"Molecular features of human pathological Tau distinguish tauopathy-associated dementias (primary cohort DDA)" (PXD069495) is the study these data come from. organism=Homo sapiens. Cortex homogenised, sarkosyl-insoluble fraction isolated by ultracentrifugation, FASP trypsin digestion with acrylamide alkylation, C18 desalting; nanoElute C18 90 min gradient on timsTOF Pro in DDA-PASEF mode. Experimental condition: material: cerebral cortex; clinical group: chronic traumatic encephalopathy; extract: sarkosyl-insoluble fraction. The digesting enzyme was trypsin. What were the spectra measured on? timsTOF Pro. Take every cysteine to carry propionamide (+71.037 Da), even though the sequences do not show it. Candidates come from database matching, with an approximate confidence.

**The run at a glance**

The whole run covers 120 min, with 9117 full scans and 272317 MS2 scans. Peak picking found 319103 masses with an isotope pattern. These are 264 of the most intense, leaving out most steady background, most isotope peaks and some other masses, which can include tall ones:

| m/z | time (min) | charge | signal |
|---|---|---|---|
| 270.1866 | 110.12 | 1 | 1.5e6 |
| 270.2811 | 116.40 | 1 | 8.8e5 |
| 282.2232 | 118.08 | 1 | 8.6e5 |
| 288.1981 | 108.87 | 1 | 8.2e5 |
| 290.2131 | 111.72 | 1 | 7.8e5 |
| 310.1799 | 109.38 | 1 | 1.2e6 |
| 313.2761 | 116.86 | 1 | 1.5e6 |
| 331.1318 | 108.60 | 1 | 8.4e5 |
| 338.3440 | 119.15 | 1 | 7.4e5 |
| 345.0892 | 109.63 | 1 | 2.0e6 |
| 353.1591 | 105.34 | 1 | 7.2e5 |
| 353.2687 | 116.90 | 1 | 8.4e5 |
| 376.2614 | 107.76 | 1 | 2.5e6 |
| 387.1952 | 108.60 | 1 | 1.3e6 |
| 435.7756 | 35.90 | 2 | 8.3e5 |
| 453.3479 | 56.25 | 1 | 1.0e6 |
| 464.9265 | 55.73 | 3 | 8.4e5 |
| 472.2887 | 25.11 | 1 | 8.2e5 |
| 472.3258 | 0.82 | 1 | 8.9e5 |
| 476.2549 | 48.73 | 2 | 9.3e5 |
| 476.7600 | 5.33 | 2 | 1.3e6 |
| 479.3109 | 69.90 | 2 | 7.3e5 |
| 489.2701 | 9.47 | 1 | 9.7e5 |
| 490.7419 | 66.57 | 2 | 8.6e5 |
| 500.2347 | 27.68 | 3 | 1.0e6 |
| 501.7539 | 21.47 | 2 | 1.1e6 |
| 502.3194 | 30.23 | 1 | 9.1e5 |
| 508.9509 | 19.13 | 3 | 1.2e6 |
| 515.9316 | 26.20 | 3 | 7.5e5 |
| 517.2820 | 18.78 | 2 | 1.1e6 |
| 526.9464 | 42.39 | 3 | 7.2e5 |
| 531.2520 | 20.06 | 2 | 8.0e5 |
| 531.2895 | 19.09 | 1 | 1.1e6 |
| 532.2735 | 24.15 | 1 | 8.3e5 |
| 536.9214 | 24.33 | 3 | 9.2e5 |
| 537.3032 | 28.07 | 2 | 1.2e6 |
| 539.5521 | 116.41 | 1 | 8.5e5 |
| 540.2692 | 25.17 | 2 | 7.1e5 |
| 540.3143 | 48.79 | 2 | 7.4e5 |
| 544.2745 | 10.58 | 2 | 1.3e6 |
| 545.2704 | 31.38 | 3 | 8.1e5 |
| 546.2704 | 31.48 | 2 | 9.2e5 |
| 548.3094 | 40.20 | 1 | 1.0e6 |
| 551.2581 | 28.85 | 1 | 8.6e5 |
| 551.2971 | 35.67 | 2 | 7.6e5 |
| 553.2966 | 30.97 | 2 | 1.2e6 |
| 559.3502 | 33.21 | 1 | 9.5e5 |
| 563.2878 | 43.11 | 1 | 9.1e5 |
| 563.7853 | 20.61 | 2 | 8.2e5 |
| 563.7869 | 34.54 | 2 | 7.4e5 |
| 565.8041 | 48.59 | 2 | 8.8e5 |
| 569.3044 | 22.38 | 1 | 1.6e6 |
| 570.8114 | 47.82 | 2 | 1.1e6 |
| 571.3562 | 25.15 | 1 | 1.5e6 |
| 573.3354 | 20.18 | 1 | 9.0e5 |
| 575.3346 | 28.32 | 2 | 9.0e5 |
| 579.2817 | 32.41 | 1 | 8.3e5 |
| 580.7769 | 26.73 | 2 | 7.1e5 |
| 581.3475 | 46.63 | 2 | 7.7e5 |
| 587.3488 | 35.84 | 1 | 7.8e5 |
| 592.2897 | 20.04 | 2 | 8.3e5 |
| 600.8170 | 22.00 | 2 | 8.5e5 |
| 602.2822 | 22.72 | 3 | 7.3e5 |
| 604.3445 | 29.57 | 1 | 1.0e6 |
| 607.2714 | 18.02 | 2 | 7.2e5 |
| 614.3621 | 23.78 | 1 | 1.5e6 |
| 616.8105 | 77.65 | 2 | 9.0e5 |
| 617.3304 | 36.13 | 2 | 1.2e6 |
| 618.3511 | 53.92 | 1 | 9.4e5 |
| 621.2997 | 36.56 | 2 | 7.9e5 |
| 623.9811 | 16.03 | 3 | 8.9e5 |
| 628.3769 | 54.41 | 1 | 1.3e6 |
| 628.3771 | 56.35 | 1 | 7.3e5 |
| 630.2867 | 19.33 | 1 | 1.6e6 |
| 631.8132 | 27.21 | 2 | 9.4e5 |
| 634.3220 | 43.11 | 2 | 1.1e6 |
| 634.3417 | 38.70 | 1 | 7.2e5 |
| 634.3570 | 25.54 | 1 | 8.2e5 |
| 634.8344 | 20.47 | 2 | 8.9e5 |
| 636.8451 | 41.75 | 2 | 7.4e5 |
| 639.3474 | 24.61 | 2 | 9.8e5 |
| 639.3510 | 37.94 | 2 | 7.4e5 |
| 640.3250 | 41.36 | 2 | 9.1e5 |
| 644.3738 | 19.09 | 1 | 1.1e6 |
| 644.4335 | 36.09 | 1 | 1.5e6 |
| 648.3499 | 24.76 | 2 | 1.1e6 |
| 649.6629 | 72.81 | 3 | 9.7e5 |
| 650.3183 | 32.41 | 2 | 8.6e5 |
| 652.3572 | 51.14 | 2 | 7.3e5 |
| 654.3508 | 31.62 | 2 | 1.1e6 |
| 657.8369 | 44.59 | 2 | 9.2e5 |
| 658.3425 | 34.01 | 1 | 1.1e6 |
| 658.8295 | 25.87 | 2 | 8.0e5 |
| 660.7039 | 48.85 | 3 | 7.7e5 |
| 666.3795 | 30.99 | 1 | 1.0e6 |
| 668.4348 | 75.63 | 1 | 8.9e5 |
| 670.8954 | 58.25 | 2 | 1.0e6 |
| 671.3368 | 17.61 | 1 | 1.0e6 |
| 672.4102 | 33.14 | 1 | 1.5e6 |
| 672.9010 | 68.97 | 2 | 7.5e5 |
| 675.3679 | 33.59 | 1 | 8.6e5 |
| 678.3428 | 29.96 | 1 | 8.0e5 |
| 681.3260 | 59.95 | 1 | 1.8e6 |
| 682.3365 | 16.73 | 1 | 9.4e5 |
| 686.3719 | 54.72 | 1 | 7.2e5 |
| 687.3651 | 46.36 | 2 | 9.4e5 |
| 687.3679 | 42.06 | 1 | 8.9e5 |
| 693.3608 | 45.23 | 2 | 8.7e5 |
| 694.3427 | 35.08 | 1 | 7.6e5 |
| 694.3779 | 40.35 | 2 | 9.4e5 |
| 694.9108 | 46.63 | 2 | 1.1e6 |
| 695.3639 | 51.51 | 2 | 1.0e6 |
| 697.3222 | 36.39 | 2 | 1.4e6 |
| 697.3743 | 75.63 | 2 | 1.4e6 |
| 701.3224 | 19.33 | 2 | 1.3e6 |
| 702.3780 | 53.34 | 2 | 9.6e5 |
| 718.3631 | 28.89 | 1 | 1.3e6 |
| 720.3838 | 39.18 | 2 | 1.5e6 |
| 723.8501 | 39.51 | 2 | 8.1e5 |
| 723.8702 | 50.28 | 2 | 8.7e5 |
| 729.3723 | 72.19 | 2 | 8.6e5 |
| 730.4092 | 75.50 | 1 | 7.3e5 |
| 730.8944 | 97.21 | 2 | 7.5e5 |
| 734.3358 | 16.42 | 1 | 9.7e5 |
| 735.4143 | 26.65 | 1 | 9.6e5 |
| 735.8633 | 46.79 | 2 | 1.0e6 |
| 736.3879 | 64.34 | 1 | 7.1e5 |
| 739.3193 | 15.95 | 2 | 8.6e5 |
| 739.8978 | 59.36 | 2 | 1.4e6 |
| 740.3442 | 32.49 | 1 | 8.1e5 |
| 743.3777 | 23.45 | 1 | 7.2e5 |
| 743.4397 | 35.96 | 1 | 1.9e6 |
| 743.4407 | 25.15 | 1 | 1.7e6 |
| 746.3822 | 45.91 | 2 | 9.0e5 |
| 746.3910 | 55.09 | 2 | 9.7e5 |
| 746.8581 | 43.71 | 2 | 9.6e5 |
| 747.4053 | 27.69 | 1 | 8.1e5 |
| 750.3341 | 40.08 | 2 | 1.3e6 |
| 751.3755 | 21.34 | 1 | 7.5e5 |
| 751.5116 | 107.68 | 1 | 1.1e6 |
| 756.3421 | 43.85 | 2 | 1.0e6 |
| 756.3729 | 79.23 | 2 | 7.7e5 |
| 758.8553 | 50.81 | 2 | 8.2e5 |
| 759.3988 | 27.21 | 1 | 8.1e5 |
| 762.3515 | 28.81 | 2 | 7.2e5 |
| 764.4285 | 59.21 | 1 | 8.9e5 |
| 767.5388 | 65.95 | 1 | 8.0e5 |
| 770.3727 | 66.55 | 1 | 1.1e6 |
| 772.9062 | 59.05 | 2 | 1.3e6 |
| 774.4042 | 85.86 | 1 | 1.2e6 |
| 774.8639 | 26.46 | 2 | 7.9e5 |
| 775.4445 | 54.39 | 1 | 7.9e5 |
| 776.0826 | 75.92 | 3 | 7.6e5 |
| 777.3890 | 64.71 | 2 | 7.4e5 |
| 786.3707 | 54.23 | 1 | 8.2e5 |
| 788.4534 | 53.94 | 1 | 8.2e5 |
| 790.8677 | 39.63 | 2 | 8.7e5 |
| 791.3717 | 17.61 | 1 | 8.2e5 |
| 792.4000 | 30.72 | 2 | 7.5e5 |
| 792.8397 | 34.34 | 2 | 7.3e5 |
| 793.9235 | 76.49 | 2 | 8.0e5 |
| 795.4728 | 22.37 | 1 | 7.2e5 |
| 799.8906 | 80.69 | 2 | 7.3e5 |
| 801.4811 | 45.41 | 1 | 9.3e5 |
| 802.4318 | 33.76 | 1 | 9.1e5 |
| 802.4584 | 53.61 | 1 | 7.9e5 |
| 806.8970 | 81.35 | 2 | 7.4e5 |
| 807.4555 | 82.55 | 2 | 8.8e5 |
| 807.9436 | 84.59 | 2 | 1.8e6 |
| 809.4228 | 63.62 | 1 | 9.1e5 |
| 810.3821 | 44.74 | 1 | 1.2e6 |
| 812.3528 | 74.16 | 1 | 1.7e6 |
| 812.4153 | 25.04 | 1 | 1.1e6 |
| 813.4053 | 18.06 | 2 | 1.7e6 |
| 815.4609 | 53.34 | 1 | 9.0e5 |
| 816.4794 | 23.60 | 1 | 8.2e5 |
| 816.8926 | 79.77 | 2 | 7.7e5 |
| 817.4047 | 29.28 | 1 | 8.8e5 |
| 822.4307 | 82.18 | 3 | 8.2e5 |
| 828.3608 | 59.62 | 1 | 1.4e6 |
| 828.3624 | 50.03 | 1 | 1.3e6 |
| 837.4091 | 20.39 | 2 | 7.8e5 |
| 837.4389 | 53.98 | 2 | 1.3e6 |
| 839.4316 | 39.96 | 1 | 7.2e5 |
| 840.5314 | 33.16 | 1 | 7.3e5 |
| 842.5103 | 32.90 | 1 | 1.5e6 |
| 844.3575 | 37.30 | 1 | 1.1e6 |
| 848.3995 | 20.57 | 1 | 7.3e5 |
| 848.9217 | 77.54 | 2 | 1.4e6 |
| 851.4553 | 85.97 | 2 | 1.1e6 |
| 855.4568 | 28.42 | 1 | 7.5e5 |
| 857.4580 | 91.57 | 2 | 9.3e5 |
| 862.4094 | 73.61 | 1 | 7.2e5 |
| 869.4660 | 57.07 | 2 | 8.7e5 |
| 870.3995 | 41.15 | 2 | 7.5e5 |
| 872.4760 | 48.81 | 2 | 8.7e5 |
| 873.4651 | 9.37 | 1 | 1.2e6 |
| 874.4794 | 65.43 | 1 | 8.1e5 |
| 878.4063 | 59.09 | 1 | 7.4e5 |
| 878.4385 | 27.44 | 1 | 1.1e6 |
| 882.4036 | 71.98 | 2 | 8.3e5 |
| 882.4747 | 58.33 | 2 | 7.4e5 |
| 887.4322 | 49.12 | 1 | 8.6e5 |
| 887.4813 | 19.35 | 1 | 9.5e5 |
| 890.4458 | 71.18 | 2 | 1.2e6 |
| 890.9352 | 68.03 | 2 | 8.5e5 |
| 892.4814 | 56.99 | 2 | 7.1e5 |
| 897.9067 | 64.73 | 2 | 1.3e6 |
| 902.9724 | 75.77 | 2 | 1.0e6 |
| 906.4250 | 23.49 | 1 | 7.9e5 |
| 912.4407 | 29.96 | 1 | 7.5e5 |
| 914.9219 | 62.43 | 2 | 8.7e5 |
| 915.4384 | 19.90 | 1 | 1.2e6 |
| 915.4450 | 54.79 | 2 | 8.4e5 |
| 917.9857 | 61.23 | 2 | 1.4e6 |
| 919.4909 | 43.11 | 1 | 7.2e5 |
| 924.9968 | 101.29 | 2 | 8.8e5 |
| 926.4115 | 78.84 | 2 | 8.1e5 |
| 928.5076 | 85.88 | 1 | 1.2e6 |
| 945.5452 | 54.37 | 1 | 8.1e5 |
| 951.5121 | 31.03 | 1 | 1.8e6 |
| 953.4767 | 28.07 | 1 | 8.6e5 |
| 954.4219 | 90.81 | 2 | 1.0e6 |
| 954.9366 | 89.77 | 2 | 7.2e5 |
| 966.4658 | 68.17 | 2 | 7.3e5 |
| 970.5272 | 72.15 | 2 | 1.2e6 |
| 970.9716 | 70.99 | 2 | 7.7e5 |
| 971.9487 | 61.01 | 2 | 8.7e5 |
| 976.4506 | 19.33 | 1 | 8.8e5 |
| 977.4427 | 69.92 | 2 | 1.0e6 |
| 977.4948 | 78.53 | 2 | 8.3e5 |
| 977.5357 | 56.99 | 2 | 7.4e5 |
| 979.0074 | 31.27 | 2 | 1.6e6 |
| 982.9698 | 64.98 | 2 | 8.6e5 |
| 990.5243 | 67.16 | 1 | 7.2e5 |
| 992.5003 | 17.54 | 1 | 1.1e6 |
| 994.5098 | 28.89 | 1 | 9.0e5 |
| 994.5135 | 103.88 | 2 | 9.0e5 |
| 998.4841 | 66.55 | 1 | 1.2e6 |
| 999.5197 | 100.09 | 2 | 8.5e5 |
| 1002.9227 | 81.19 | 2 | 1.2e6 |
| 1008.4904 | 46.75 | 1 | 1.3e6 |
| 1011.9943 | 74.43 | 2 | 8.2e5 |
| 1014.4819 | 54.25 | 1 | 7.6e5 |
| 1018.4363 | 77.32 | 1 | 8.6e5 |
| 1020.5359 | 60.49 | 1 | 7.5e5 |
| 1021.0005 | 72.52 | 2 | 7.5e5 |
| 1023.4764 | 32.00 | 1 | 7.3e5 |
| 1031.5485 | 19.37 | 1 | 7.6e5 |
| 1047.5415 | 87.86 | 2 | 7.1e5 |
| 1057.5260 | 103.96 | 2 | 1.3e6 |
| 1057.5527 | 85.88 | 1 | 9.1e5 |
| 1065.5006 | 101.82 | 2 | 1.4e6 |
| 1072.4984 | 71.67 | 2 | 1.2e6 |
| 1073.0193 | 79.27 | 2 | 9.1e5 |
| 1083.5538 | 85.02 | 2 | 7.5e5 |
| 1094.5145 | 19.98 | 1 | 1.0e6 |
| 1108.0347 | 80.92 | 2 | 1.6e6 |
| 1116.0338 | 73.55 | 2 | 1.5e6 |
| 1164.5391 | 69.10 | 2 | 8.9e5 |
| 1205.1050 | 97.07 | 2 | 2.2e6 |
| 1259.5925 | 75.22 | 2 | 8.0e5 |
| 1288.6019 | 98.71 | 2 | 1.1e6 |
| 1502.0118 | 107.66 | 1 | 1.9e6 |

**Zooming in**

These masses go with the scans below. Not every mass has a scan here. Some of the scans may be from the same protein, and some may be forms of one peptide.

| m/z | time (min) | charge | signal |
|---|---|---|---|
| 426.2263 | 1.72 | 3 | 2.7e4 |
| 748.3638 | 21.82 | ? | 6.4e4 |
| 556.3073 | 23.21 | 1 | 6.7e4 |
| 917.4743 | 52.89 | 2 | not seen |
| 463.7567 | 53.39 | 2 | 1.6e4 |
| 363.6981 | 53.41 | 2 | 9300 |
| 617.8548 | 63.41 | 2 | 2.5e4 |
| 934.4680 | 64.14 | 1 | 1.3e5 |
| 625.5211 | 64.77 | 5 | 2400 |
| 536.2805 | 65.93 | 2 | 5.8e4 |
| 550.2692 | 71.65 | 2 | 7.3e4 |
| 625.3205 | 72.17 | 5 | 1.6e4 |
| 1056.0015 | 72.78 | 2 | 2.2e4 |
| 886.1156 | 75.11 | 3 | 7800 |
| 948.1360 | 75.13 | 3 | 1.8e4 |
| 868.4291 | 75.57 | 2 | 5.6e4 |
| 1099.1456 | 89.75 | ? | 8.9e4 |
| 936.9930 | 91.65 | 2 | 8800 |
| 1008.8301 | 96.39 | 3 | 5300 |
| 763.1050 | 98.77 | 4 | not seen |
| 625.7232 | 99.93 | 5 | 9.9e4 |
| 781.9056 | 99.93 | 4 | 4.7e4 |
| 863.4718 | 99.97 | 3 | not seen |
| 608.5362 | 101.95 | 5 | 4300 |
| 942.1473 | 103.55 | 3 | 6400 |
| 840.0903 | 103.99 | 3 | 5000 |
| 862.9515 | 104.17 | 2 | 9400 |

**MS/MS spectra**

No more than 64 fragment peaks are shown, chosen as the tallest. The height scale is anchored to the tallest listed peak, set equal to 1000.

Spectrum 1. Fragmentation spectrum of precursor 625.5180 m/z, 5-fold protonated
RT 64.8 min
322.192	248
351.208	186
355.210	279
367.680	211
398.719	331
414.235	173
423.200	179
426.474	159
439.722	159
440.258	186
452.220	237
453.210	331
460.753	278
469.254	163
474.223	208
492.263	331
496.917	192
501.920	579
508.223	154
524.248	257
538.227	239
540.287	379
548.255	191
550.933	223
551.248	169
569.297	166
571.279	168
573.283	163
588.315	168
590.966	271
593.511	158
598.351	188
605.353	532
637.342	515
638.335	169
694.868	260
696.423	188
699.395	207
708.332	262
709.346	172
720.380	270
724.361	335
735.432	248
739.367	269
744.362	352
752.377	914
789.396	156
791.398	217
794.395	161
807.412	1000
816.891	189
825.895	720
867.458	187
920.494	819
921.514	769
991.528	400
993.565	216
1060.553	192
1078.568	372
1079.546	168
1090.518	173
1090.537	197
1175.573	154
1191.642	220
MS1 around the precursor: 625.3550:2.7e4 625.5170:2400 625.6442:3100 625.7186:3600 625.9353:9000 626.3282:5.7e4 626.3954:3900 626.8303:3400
Proposed sequence: KVADALTN[Ammonia-loss]AVAHVDDM[Oxidation]PNALSALSDLHAHK
Match confidence: fair, 70%
Next best: -
Assigned peaks: y7 = 807.412 | b15^2 = 752.377 | y8 = 920.494 | b16^2 = 825.895 | b15^3 = 501.920 | y5 = 605.353 | b13^2 = 637.342 | y9 = 991.528 | y10 = 1078.568 | b8^2 = 398.719 | int(SDLH) = 453.210 | y4 = 492.263 | y3 = 355.210 | y8^2 = 460.753 | y6 = 720.380 | b14^2 = 694.868 | b16^3 = 550.933 | y11 = 1191.642 | b7 = 699.395 | y10-H2O = 1060.553 | b16-H2O^2 = 816.891 | b6 = 598.351 | b9 = 867.458 | int(AHVD) = 423.200 | b4 = 414.235 | y7-H2O = 789.396

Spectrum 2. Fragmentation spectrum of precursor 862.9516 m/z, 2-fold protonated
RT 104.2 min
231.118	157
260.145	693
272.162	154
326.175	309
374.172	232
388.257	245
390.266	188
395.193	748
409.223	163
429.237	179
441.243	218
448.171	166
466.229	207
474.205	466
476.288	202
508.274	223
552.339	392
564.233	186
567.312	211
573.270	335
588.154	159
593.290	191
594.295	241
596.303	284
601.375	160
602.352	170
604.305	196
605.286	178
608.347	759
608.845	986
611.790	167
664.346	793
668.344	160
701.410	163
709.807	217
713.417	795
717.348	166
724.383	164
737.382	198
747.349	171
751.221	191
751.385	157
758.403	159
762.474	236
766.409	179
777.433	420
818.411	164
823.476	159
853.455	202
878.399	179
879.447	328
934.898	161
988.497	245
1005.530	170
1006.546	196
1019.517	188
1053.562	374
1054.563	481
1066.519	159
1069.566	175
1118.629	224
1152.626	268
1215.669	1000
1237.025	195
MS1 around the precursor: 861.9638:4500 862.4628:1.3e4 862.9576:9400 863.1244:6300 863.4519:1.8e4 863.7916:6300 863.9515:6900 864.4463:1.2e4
Proposed sequence: CIADVVSLFITVMDK
Match confidence: good, 90%
Next best: -
Assigned peaks: a2 = 260.145 | y9 iso1 = 1054.563 | b4 = 474.205 | y9 = 1053.562 | b5 = 573.270 | y10 = 1152.626 | y7 = 853.455 | y5 = 593.290 | b9 = 1019.517

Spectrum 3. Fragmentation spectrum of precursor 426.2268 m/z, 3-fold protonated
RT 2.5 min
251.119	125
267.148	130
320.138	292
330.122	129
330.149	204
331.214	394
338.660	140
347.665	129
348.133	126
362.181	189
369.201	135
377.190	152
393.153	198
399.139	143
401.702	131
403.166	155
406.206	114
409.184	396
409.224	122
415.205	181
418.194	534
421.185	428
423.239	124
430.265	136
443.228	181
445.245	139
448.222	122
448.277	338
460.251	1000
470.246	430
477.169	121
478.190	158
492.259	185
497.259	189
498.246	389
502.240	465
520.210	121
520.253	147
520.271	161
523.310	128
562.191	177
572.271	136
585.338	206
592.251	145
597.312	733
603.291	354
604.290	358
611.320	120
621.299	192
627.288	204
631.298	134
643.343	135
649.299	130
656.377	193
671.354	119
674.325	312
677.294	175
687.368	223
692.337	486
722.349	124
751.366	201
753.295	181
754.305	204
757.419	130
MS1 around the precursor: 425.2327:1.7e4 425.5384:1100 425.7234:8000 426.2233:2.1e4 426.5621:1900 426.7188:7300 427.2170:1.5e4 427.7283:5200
Proposed sequence: [Glu->pyro-Glu]-EAHTVTAHLTSK
Match confidence: fair, 65%
Next best: -
Assigned peaks: b7 = 692.337 | b5-H2O = 502.240 | b4 = 421.185 | b6-H2O = 603.291 | y4 = 448.277 | b7-H2O = 674.325 | b3 = 320.138 | y5 = 585.338 | y6 = 656.377 | b6 = 621.299 | a5 = 492.259 | b8^2 = 415.205 | b4-H2O = 403.166 | b5 = 520.253 | y4-H2O = 430.265 | y7 = 757.419 | int(TAHL) = 423.239 | int(AHTV) = 409.224

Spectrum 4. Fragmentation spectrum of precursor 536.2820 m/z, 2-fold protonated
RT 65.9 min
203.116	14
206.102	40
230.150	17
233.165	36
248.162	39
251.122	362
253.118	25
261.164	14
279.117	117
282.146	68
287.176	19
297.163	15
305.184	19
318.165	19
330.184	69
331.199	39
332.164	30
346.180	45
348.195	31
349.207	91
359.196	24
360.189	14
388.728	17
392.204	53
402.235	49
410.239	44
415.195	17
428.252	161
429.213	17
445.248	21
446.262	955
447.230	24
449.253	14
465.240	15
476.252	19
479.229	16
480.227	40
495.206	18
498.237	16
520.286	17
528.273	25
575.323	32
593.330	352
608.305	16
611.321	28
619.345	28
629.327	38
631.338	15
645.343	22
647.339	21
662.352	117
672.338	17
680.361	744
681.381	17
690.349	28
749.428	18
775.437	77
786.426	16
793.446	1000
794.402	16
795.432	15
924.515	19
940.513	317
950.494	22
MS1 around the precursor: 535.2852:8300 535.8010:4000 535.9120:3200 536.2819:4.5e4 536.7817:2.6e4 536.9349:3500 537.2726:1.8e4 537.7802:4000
Proposed sequence: MFLSFPTTK
Match confidence: firm, 99%
Next best: -
Assigned peaks: y7 = 793.446 | y4 = 446.262 | y6 = 680.361 | a2 = 251.122 | y5 = 593.330 | y8 = 940.513 | y4-H2O = 428.252 | y6-H2O = 662.352 | b2 = 279.117 | y3 = 349.207 | y7-H2O = 775.437 | b3 = 392.204 | y2 = 248.162 | y3-H2O = 331.199 | y5-H2O = 575.323 | int(LSFP) = 445.248 | y2-H2O = 230.150 | b4 = 479.229 | y5^2 = 297.163

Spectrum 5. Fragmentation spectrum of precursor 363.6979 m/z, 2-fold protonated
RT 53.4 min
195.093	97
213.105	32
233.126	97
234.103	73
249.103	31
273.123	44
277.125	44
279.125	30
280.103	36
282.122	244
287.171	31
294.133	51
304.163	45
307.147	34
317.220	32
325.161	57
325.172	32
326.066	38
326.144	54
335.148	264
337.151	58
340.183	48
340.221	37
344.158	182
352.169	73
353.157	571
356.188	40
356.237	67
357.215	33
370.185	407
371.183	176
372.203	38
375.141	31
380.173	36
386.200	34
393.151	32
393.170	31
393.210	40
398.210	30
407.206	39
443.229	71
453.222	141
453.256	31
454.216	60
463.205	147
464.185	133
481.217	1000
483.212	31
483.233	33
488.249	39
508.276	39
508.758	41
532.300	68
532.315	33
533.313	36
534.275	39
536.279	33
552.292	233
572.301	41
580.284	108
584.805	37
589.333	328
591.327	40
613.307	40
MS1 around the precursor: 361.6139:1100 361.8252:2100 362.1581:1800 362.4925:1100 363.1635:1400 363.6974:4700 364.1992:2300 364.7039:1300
Proposed sequence: HGSAQVK
Match confidence: firm, 99%
Next best: -
Assigned peaks: b5 = 481.217 | b4 = 353.157 | y6 = 589.333 | b4-H2O = 335.148 | b3 = 282.122 | a6 = 552.292 | int(GSAQ) = 344.158 | b5-H2O = 463.205 | a5 = 453.222 | b5-NH3 = 464.185 | b6 = 580.284 | a4 = 325.161 | y6-NH3 = 572.301 | y5 = 532.315 | y3-NH3 = 357.215

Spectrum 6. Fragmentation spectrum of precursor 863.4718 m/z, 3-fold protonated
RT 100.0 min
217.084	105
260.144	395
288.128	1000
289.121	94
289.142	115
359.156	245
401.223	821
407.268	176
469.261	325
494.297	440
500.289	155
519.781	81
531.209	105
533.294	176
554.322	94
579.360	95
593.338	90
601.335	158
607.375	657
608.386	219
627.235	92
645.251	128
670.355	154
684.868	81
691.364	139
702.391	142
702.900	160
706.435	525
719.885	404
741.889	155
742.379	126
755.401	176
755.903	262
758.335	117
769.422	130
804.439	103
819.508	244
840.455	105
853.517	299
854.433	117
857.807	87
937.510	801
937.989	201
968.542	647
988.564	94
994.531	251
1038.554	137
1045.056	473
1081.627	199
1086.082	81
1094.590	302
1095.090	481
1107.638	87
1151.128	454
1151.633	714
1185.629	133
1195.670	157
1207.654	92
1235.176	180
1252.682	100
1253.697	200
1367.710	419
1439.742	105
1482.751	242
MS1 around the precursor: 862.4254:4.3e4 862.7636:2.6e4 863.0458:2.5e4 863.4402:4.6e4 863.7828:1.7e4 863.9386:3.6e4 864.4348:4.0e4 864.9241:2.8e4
Proposed sequence: CLLVTLAAHLPAEFTPAVHASLDK
Match confidence: firm, 99%
Next best: -
Assigned peaks: b3 = 401.223 | y9 = 937.510 | y22^2 iso1 = 1151.633 | y21^2 iso1 = 1095.090 | y20^2 = 1045.056 | y22^2 = 1151.128 | y13-H2O = 1367.710 | a2 = 260.144 | y9^2 = 469.261 | y21^2 = 1094.590 | y19^2 = 994.531 | y14 = 1482.751 | y18^2 = 937.989 | y5 = 533.294 | b5 = 601.335 | y14^2 = 741.889 | b4 = 500.289 | y6 = 670.355 | b13^2 = 702.391 | y10 = 1038.554 | y11 = 1185.629 | y7 = 769.422 | y8 = 840.455 | y23^2 = 1207.654 | b11-H2O^2 = 593.338 | prec-NH3^3 = 857.807 | y21-NH3^2 = 1086.082 | y10^2 = 519.781

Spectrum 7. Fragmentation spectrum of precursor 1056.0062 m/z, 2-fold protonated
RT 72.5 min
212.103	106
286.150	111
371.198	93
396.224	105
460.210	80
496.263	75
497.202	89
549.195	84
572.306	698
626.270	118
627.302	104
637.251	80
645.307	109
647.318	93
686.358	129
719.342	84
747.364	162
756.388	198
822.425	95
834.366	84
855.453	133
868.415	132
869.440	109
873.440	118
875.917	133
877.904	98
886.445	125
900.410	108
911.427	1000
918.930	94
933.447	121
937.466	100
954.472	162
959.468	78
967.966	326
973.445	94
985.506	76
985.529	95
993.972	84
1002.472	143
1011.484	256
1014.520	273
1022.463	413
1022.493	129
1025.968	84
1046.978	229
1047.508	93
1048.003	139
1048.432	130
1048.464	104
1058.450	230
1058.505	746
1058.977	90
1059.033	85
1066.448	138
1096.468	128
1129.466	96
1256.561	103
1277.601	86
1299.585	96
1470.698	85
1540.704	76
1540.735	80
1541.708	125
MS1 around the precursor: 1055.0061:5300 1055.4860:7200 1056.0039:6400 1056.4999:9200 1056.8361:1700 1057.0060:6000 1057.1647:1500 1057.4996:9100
Proposed sequence: VADALTNAVAHVDDM[Oxidation]PNALSA
Match confidence: firm, 99%
Next best: -
Assigned peaks: b18^2 = 911.427 | y6 = 572.306 | b19^2 = 967.966 | b20^2 = 1011.484 | b8 = 756.388 | b20-H2O^2 = 1002.472 | prec-NH3^2 iso1 = 1048.003 | b9 = 855.453 | b17^2 = 875.917 | y15 iso1 = 1541.708 | int(PNAL) = 396.224 | y10 = 1048.464 | y12 = 1256.561 | prec-NH3^2 = 1047.508 | y7 = 719.342 | y8 = 834.366 | b19-NH3^2 = 959.468 | y15 = 1540.704

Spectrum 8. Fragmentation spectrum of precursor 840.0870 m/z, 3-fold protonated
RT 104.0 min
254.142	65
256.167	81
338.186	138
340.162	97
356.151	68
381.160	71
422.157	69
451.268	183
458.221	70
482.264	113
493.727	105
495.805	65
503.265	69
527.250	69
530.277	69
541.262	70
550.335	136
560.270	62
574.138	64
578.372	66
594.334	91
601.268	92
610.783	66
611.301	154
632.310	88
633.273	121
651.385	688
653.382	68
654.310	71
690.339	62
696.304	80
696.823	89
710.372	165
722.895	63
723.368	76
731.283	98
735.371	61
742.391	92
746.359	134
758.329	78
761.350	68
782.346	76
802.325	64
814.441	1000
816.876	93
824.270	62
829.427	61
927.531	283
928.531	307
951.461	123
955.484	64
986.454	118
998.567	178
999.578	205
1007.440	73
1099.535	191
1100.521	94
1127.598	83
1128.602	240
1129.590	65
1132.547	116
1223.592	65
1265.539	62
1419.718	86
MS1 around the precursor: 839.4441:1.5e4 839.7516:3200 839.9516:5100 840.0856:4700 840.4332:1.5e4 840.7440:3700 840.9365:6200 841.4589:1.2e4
Proposed sequence: ALAPEEVEM[Oxidation]LYEEALYTVLYR
Match confidence: firm, 99%
Next best: -
Assigned peaks: y6 = 814.441 | y5 = 651.385 | y7 iso1 = 928.531 | y7 = 927.531 | y8 iso1 = 999.578 | b10 = 1099.535 | y3 = 451.268 | y8 = 998.567 | b7 = 710.372 | b6 = 611.301 | y2 = 338.186 | y4 = 550.335 | b9 = 986.454 | b5 = 482.264 | y11 = 1419.718 | y9 = 1127.598 | b3 = 256.167 | int(YEE) = 422.157

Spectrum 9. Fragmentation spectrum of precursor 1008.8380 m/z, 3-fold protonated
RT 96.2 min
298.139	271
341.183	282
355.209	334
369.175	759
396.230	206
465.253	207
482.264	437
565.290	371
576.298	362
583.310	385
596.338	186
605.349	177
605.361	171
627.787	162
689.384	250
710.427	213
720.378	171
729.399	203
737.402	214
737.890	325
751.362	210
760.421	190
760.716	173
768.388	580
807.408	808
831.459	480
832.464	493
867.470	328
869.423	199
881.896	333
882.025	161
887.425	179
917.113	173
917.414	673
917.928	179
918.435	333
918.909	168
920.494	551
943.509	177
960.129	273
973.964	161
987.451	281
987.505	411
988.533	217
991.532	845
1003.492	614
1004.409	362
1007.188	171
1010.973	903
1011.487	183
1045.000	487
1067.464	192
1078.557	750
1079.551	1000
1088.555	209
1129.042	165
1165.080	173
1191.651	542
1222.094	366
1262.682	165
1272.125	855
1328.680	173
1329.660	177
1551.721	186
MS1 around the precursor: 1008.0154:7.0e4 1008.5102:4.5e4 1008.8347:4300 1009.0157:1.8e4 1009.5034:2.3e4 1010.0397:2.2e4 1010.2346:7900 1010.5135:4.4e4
Proposed sequence: no reliable match

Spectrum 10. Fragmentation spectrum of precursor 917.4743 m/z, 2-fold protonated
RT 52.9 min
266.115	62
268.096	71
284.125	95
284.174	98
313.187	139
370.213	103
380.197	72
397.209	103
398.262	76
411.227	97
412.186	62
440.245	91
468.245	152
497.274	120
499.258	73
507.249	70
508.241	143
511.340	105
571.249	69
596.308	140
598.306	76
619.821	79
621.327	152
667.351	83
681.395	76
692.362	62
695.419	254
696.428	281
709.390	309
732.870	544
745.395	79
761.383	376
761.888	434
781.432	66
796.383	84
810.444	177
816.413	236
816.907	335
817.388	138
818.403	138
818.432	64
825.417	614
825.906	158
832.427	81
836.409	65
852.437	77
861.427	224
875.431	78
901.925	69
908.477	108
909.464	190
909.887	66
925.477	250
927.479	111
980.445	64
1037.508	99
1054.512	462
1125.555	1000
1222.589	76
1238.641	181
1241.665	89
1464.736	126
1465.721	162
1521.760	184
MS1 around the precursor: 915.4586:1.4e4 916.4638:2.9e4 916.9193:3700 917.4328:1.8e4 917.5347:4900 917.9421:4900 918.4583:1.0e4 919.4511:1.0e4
Proposed sequence: LAQGPELAEDDANLLHK
Match confidence: firm, 99%
Next best: -
Assigned peaks: y10 = 1125.555 | y15^2 = 825.417 | y13^2 = 732.870 | y9 = 1054.512 | y14^2 iso1 = 761.888 | y14^2 = 761.383 | y15-NH3^2 = 816.907 | b7 = 709.390 | y6 = 695.419 | y8 = 925.477 | y15-H2O^2 = 816.413 | b9 = 909.464 | y14 = 1521.760 | y11 = 1238.641 | y7 = 810.444 | b6 = 596.308 | b3 = 313.187 | y13 = 1464.736 | prec-H2O^2 = 908.477 | b4 = 370.213 | int(GPEL) = 397.209 | y9-NH3 = 1037.508 | y2 = 284.174 | int(PELA) = 411.227 | int(GPE) = 284.125 | y11^2 = 619.821 | a7 = 681.395 | b7-NH3 = 692.362 | int(GPE-H2O) = 266.115 | int(QGPE) = 412.186

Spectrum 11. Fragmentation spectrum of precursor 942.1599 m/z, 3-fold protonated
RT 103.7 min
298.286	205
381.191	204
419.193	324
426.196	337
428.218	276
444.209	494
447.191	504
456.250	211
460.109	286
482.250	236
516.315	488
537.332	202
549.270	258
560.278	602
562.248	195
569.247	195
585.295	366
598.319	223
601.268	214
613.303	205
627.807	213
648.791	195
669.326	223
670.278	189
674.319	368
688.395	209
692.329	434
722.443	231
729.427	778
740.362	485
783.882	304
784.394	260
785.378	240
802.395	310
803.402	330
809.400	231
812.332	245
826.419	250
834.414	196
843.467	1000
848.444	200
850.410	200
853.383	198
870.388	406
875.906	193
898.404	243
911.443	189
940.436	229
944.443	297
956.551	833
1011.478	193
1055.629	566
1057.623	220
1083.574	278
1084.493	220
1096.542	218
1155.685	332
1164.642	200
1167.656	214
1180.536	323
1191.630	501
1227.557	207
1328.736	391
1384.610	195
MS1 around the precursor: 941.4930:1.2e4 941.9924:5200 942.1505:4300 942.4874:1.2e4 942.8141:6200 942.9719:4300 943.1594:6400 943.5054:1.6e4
Proposed sequence: VDTQPGAAGEAVSEALCVVLNNVELVR
Match confidence: good, 90%
Next best: -
Assigned peaks: y7 = 843.467 | y8 = 956.551 | y6 = 729.427 | y9 = 1055.629 | b4 = 444.209 | y4 = 516.315 | b8 = 740.362 | y11 = 1328.736 | b4-H2O = 426.196 | b7 = 669.326 | b12 = 1096.542 | int(NVEL) = 456.250

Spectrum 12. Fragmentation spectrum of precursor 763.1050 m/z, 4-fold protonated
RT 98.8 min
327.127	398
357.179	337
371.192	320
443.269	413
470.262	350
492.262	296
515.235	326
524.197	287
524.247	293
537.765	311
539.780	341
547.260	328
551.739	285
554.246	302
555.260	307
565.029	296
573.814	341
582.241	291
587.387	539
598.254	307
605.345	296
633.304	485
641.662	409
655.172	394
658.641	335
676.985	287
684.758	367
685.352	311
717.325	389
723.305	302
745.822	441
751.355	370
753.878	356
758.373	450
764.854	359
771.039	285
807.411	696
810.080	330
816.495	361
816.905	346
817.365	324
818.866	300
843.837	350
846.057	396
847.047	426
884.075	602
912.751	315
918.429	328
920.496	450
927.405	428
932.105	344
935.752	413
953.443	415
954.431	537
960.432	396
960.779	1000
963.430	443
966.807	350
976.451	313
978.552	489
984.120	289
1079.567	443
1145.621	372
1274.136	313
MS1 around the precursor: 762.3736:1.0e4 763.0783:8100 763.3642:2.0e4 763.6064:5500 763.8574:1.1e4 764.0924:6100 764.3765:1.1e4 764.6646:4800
Proposed sequence: VADALTNAVAHVDDMPNALSALSDLHAHK and an iron(III) ion in place of three protons (+52.911 Da), position not fixed by the fragments
Match confidence: tentative, 40%
Next best: -
Assigned peaks: y7 = 807.411 | y8 = 920.496 | y27^3 = 960.432 | b5 = 470.262 | y10^2 = 539.780 | b4 = 357.179 | b7 = 685.352 | b14^2 = 723.305 | y4 = 492.262 | y5 = 605.345 | y28^3 = 984.120

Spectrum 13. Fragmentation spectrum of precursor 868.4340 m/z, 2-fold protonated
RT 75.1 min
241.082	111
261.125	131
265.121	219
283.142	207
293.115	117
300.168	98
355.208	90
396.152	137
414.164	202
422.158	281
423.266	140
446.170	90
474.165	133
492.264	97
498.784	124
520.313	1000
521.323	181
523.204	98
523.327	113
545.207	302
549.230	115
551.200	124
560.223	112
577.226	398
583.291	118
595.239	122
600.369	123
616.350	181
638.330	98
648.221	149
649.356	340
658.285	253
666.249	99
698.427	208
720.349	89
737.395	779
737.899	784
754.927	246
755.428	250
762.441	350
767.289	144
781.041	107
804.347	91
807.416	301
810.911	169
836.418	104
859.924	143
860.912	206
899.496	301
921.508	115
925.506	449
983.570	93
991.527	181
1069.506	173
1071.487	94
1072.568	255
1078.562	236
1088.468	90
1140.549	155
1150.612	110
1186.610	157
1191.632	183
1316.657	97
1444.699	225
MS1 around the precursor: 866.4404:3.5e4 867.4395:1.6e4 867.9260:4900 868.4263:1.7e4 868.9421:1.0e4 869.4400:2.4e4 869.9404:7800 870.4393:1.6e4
Proposed sequence: DM[Oxidation]PNALSALSDLHAHK
Match confidence: firm, 99%
Next best: -
Assigned peaks: y14^2 iso1 = 737.899 | y14^2 = 737.395 | b5 = 545.207 | y7 = 807.416 | b6 = 658.285 | y10 = 1078.562 | int(PNA) = 283.142 | y11 = 1191.632 | y9 = 991.527 | y15^2 = 810.911 | prec-NH3^2 = 859.924 | b4 = 474.165 | y4 = 492.264 | y3 = 355.208 | a4 = 446.170

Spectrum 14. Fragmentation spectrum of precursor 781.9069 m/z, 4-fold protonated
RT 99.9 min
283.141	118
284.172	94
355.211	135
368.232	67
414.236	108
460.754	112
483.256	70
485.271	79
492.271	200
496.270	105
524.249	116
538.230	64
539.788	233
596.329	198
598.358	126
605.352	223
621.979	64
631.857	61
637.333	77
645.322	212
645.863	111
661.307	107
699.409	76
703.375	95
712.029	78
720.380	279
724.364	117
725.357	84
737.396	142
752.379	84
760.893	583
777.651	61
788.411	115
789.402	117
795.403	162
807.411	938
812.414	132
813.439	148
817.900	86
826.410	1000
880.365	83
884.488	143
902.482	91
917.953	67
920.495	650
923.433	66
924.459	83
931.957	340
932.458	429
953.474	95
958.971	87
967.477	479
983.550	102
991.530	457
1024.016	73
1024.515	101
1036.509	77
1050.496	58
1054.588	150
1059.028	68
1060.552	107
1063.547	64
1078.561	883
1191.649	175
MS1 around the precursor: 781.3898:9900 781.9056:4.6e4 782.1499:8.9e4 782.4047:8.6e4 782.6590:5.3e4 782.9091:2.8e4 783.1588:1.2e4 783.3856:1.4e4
Against scan 13, this peptide measures about 1388.75 Da heavier. Recurring here: scan 13's y3, y4, y7, y9, y10 and y14^2.
Proposed sequence: KVADALTNAVAHVDDMPNALSALSDLHAHK
Match confidence: firm, 99%
Next best: -
Assigned peaks: b16^2 = 826.410 | y7 = 807.411 | y10 = 1078.561 | y8 = 920.495 | b15^2 = 760.893 | b19^2 = 967.477 | y9 = 991.530 | b18^2 iso1 = 932.458 | b18^2 = 931.957 | y6 = 720.380 | y10^2 = 539.788 | y5 = 605.352 | b19^3 = 645.322 | y4 = 492.271 | b12^2 = 596.329 | b12 = 1191.649 | b11 = 1054.588 | b8 = 813.439 | b9 = 884.488 | y14^2 = 737.396 | y3 = 355.211 | b6 = 598.358 | int(PNA) = 283.141 | y7-H2O = 789.402 | y8^2 = 460.754 | b13^2 = 645.863 | b4 = 414.236 | y10-H2O = 1060.552 | y9^2 = 496.270 | b10 = 983.550 | b20^2 iso1 = 1024.515 | b14^2 = 703.375 | y2 = 284.172 | y8-H2O = 902.482 | b19-NH3^2 = 958.971 | b16-NH3^2 = 817.900 | b15-NH3^2 = 752.379 | b5 = 485.271 | b21^3 = 712.029 | b7 = 699.409 | b20^2 = 1024.016 | int(PNALS) = 483.256 | b21-NH3^2 = 1059.028 | y17^2 = 917.953 | b18-NH3^2 = 923.433 | prec-NH3^4 = 777.651

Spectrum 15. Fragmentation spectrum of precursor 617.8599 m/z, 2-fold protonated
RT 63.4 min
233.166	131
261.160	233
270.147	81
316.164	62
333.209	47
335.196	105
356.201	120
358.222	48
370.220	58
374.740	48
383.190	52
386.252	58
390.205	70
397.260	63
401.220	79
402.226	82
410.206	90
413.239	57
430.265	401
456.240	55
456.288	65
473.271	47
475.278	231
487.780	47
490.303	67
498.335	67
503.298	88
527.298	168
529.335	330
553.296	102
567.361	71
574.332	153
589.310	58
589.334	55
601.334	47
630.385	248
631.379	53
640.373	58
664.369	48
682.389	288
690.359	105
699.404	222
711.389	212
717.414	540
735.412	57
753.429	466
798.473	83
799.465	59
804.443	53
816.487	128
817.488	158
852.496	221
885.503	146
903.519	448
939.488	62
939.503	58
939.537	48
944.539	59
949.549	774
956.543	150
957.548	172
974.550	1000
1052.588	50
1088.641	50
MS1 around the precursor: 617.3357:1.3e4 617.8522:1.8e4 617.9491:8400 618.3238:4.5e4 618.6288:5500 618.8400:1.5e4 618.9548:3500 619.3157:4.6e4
Proposed sequence: no peptide assigned

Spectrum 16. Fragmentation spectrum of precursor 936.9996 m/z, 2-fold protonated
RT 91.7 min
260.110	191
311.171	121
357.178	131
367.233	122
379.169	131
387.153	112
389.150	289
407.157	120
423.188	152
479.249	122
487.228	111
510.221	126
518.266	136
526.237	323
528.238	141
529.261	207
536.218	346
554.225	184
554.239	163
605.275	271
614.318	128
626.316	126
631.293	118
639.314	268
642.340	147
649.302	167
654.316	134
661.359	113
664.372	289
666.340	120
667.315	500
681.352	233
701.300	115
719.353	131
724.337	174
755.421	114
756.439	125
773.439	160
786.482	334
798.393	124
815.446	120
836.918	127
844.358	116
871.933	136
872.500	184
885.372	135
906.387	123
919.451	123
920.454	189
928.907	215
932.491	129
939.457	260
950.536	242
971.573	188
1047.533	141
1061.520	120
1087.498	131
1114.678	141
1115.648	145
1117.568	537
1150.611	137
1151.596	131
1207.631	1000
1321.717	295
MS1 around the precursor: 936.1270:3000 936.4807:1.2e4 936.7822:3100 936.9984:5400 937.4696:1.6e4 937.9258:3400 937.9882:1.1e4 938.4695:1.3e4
Proposed sequence: NELECVTNISLANIIR
Match confidence: fair, 65%
Next best: -
Assigned peaks: y7 = 786.482 | y10 = 1114.678 | b9 = 1087.498 | b3 = 357.178 | y14^2 = 815.446
Looks chimeric with: MSSTFIGNSTAIQELFK, 2+, precursor 937.47. Ions: b4 = 407.157 | b5 = 554.225 | b6 = 667.315 | b7 = 724.337 | y10 = 1150.611 | y11 = 1207.631

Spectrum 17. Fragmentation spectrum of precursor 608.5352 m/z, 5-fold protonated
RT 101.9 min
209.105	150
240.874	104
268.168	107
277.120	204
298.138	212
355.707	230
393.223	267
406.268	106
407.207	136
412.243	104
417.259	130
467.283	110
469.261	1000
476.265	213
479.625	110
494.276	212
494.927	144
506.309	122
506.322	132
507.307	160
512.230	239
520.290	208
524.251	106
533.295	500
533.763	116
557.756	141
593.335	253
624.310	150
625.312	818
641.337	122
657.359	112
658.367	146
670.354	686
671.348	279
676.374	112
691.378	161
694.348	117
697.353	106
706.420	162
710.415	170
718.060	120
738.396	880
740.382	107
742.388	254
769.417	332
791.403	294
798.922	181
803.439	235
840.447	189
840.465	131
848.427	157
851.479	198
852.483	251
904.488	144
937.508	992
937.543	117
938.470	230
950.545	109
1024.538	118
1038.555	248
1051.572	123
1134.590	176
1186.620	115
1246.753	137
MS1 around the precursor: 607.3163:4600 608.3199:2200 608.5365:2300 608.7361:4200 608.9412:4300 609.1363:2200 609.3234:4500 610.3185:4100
Relative to scan 6, the neutral mass is about 450.25 Da heavier. The peaks in common include that scan's y5, y6, y7, y8, y9, y9^2 and y10. Shifted by that mass: scan 6's b3 to 851.479 (b7 here), b4 to 950.545 (b8 here).
Proposed sequence: LLSHCLLVTLAAHLPAEFTPAVHASLDK
Match confidence: good, 90%
Next best: -
Assigned peaks: y9^2 = 469.261 | y9 = 937.508 | b6 = 738.396 | b5 = 625.312 | y6 = 670.354 | y5 = 533.295 | y7 = 769.417 | int(LAAH) = 393.223 | y10 = 1038.555 | int(LSHC) = 512.230 | int(PAVHA) = 476.265 | int(PAE) = 298.138 | int(EF) = 277.120 | b7 = 851.479 | int(AH) = 209.105 | y14^3 = 494.927 | y8 = 840.465 | b19^2 = 1051.572 | b8 = 950.545

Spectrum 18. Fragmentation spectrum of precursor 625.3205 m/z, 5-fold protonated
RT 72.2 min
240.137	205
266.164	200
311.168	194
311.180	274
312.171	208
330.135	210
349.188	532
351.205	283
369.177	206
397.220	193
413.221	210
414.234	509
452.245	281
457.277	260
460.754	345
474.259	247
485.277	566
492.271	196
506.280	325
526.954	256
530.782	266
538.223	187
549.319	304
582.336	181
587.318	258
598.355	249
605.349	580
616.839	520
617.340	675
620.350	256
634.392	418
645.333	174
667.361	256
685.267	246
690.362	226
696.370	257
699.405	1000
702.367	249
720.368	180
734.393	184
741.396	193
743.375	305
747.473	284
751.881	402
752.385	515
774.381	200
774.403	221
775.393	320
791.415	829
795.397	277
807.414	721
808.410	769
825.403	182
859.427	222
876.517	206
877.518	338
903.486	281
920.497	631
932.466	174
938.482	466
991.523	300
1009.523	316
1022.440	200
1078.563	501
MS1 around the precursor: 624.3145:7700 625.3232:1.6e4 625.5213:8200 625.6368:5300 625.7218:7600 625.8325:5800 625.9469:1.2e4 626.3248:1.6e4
Proposed sequence: KVADALTNAVAHVDD[Dehydrated]M[Oxidation]PNALSALSDLHAHK
Match confidence: speculative, 25%
Next best: KVADALTNAVAHVD[Dehydrated]DM[Oxidation]PNALSALSDLHAHK (speculative, 5%); KVADALT[Dehydrated]NAVAHVDDM[Oxidation]PNALSALSDLHAHK (speculative, 5%)
Assigned peaks (best match): b7 = 699.405 | y7 = 807.414 | y8 = 920.497 | y5 = 605.349 | b5 = 485.277 | b15^2 iso1 = 752.385 | b4 = 414.234 | y10 = 1078.563 | b15^2 = 751.881 | y8^2 = 460.754 | b15-NH3^2 = 743.375 | y9 = 991.523 | y8-NH3^2 = 452.245 | y8-NH3 = 903.486 | y10-H2O^2 = 530.782 | a5 = 457.277 | b12-H2O^2 = 587.318 | b6 = 598.355 | y6-H2O = 702.367 | y4-H2O = 474.259 | y16^2 = 859.427 | y2-H2O = 266.164 | y4 = 492.271 | b16^2 = 825.403 | y6 = 720.368

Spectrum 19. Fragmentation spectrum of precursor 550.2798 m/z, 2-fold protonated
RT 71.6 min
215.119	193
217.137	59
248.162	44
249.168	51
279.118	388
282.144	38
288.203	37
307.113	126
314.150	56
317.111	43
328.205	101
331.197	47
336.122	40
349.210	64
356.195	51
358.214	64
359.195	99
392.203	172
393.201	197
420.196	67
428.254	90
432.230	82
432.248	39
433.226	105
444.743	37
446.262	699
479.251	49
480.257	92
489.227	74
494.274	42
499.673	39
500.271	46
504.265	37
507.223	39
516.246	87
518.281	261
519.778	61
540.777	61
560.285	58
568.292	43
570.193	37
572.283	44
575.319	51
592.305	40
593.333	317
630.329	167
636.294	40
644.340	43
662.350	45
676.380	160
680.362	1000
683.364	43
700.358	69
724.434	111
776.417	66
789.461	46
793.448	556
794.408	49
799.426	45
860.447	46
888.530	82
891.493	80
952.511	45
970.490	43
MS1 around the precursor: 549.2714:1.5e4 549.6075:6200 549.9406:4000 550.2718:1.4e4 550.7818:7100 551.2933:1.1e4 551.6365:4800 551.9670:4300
Relative to scan 4, the neutral mass is about 28.00 Da heavier. Recurring here: that scan's y2, y3, y4, y5, y6 and y7. Moved by the same mass: scan 4's b2 to 307.113, b3 to 420.196, b4 to 507.223.
Proposed sequence: [Formyl]-MFLSFPTTK
Match confidence: good, 85%
Next best: -
Assigned peaks: y6 = 680.362 | y4 = 446.262 | y7 = 793.448 | a2 = 279.118 | y5 = 593.333 | y4-NH3^2 = 215.119 | a3 = 392.203 | b2 = 307.113 | y4-H2O = 428.254 | b3 = 420.196 | y7-NH3 = 776.417 | y3 = 349.210 | y5-H2O = 575.319 | y3-H2O = 331.197 | y6-H2O = 662.350 | y2 = 248.162 | b5-H2O = 636.294 | b4 = 507.223

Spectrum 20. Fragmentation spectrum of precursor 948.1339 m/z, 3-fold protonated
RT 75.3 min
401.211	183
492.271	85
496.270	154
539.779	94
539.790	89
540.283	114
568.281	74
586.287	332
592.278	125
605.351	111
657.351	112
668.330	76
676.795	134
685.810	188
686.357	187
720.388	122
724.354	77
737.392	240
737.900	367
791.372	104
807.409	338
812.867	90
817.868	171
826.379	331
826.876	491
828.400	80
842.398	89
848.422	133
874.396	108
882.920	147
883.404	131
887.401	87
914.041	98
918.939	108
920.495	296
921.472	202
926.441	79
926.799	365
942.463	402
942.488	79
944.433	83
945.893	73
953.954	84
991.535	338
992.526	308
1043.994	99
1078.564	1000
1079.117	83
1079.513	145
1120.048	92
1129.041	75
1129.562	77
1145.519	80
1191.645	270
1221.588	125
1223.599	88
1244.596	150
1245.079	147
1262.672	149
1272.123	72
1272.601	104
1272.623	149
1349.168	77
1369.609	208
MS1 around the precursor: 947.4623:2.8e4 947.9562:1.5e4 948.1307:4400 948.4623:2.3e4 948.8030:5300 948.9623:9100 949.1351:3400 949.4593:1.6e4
Against scan 13, this peptide measures about 1106.53 Da heavier. Recurring here: scan 13's y4, y7, y9, y10, y11 and y14^2.
Proposed sequence: DALTNAVAHVDDM[Oxidation]PNALSALSDLHAHK
Match confidence: firm, 98%
Next best: -
Assigned peaks: y10 = 1078.564 | b16^2 iso1 = 826.876 | prec-NH3^3 = 942.463 | y14^2 iso1 = 737.900 | prec-CH4SO^3 = 926.799 | y7 = 807.409 | y9 = 991.535 | b6 = 586.287 | b16^2 = 826.379 | b10 = 992.526 | y8 = 920.495 | y11 = 1191.645 | y14^2 = 737.392 | b13 = 1369.609 | b4 = 401.211 | b16-NH3^2 = 817.868 | y9^2 = 496.270 | b24^2 = 1244.596 | y24^2 iso1 = 1272.623 | y12 = 1262.672 | b17^2 = 882.920 | y20^2 = 1079.513 | b13-NH3^2 = 676.795 | y24^3 = 848.422 | y23^2 = 1221.588 | y6 = 720.388 | y5 = 605.351 | b17-NH3^2 = 874.396 | y19^2 = 1043.994 | y21-H2O^2 = 1120.048 | y10^2 = 539.790 | y4 = 492.271 | b18^2 = 926.441 | b7-NH3 = 668.330 | y21^2 = 1129.041 | b6-H2O = 568.281 | y24^2 = 1272.123

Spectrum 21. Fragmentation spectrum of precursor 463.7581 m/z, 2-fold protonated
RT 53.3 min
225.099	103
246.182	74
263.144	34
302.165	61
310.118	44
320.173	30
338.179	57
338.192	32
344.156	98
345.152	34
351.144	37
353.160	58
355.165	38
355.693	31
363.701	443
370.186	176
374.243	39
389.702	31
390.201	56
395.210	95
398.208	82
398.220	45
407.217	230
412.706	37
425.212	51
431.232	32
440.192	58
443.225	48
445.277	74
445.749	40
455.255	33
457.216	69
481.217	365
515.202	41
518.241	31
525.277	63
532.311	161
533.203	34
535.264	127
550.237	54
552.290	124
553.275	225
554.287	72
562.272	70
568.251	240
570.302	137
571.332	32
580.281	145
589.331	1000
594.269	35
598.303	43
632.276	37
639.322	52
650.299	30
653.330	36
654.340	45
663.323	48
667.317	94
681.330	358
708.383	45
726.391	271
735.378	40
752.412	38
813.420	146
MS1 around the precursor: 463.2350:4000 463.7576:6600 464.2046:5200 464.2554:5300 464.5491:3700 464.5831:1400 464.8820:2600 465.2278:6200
Relative to scan 5, this peptide measures about 200.12 Da heavier. The two peak together, so the shorter may have broken off the longer in the ion source. The peaks in common include that scan's y5 and y6. Shifted by that mass: scan 5's b4 to 553.275 (b6 here), b5 to 681.330 (b7 here).
Proposed sequence: LSHGSAQVK
Match confidence: firm, 99%
Next best: -
Assigned peaks: y6 = 589.331 | y7^2 = 363.701 | b7 = 681.330 | y7 = 726.391 | y8^2 = 407.217 | b6 = 553.275 | y5 = 532.311 | y8 = 813.420 | b6-H2O = 535.264 | int(SH) = 225.099 | int(GSAQ) = 344.156 | b4 = 395.210 | y8-H2O^2 = 398.208 | y4 = 445.277 | y2 = 246.182 | a6 = 525.277 | int(HGSA) = 353.160 | b3 = 338.179 | b7-H2O = 663.323 | y7-H2O = 708.383 | y3 = 374.243 | b3-H2O = 320.173

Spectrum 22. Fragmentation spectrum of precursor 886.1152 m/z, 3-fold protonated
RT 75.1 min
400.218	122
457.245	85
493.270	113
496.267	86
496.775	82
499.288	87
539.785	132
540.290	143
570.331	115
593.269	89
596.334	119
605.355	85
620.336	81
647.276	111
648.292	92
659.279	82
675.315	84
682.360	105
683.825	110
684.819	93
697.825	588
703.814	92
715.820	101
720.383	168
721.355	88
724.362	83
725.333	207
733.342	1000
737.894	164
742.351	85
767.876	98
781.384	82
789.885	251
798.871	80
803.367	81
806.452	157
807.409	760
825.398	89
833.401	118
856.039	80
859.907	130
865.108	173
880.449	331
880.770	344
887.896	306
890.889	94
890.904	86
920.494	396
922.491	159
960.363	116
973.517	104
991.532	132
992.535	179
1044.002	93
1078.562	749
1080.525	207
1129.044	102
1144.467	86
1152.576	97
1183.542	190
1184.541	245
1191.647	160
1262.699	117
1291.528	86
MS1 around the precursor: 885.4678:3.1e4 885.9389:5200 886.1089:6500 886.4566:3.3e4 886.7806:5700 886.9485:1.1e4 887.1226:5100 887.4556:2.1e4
Against scan 20, this peptide measures about 186.06 Da lighter. The two peak together, so the shorter may have broken off the longer in the ion source. Shared peaks include scan 20's y9, y9^2, y10, y10^2, y11, y12, y19^2 and y21^2. Shifted by that mass, divided by the ion's charge: scan 20's b10 to 806.452 (b8 here), b13 to 1183.542 (b11 here), b16^2 to 733.342 (b14^2 here), b17^2 to 789.885 (b15^2 here), b18^2 to 833.401 (b16^2 here).
Proposed sequence: LTNAVAHVDDM[Oxidation]PNALSALSDLHAHK
Match confidence: firm, 98%
Next best: -
Assigned peaks: b14^2 = 733.342 | y7 = 807.409 | y10 = 1078.562 | b13^2 = 697.825 | y8 = 920.494 | prec-NH3^3 = 880.449 | b15^2 = 789.885 | b11 iso1 = 1184.541 | b11 = 1183.542 | y6 = 720.383 | y11 = 1191.647 | b8 = 806.452 | y10^2 iso1 = 540.290 | y10^2 = 539.785 | y9 = 991.532 | b17-H2O^2 = 859.907 | b4 = 400.218 | y11^2 = 596.334 | b16^2 = 833.401 | y12 = 1262.699 | b6 = 570.331 | y9-H2O = 973.517 | y21^2 = 1129.044 | y19^2 = 1044.002 | b5 = 499.288 | y9^2 = 496.267 | y5 = 605.355

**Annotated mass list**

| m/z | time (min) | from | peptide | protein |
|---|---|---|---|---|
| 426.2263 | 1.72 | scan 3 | [Glu->pyro-Glu]-EAHTVTAHLTSK (uncertain) | BAIAP3, if the peptide is right |
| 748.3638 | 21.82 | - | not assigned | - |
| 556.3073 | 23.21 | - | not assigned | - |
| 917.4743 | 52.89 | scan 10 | LAQGPELAEDDANLLHK | WASF1 |
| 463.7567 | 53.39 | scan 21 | LSHGSAQVK | HBA1 (or a close relative) |
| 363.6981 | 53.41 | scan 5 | HGSAQVK | HBA1 (or a close relative) |
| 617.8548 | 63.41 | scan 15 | not assigned | - |
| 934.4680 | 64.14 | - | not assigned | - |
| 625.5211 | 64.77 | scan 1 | KVADALTN[Ammonia-loss]AVAHVDDM[Oxidation]PNALSALSDLHAHK (uncertain) | HBA1 (or a close relative), if the peptide is right |
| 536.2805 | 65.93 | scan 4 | MFLSFPTTK | HBA1 (or a close relative) |
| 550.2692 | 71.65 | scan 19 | [Formyl]-MFLSFPTTK | HBA1 (or a close relative) |
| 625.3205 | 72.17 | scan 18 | KVADALTNAVAHVDD[Dehydrated]M[Oxidation]PNALSALSDLHAHK (only a guess) | HBA1 (or a close relative), if the peptide is right |
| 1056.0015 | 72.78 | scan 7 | VADALTNAVAHVDDM[Oxidation]PNALSA | HBA1 (or a close relative) |
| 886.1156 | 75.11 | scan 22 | LTNAVAHVDDM[Oxidation]PNALSALSDLHAHK | HBA1 (or a close relative) |
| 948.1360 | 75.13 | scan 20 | DALTNAVAHVDDM[Oxidation]PNALSALSDLHAHK | HBA1 (or a close relative) |
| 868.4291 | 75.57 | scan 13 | DM[Oxidation]PNALSALSDLHAHK | HBA1 (or a close relative) |
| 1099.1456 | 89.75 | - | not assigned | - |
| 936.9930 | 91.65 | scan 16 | NELECVTNISLANIIR (uncertain) | WASF1, if the peptide is right |
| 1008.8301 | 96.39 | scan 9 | not assigned | - |
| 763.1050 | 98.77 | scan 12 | VADALTNAVAHVDDMPNALSALSDLHAHK, carrying an iron(III) ion in place of three protons (+52.911 Da) at an undetermined site (only a guess) | HBA1 (or a close relative), if the peptide is right |
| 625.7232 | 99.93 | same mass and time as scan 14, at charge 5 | KVADALTNAVAHVDDMPNALSALSDLHAHK | HBA1 (or a close relative) |
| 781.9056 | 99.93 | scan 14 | KVADALTNAVAHVDDMPNALSALSDLHAHK | HBA1 (or a close relative) |
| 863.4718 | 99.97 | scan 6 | CLLVTLAAHLPAEFTPAVHASLDK | HBA1 (or a close relative) |
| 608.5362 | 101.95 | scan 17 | LLSHCLLVTLAAHLPAEFTPAVHASLDK | HBA1 (or a close relative) |
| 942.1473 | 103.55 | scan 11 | VDTQPGAAGEAVSEALCVVLNNVELVR | BAIAP3 |
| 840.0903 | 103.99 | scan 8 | ALAPEEVEM[Oxidation]LYEEALYTVLYR | BAIAP3 |
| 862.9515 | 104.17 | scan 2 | CIADVVSLFITVMDK | VPS28 |

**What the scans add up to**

- Scans 4, 5, 6, 7, 13, 14, 17, 19, 20, 21 and 22: 10 peptides of Hemoglobin subunit alpha (HBA1, P69905). These scans cover residues 33-41, 49-57, 62-91 and 101-128 of its 142 residues. Scans 1, 12 and 18 may belong here too.
- Scans 8 and 11: 2 peptides of BAI1-associated protein 3 (BAIAP3, O94812). These scans cover residues 130-150 and 788-814 of its 1187 residues. Scan 3 may belong here too.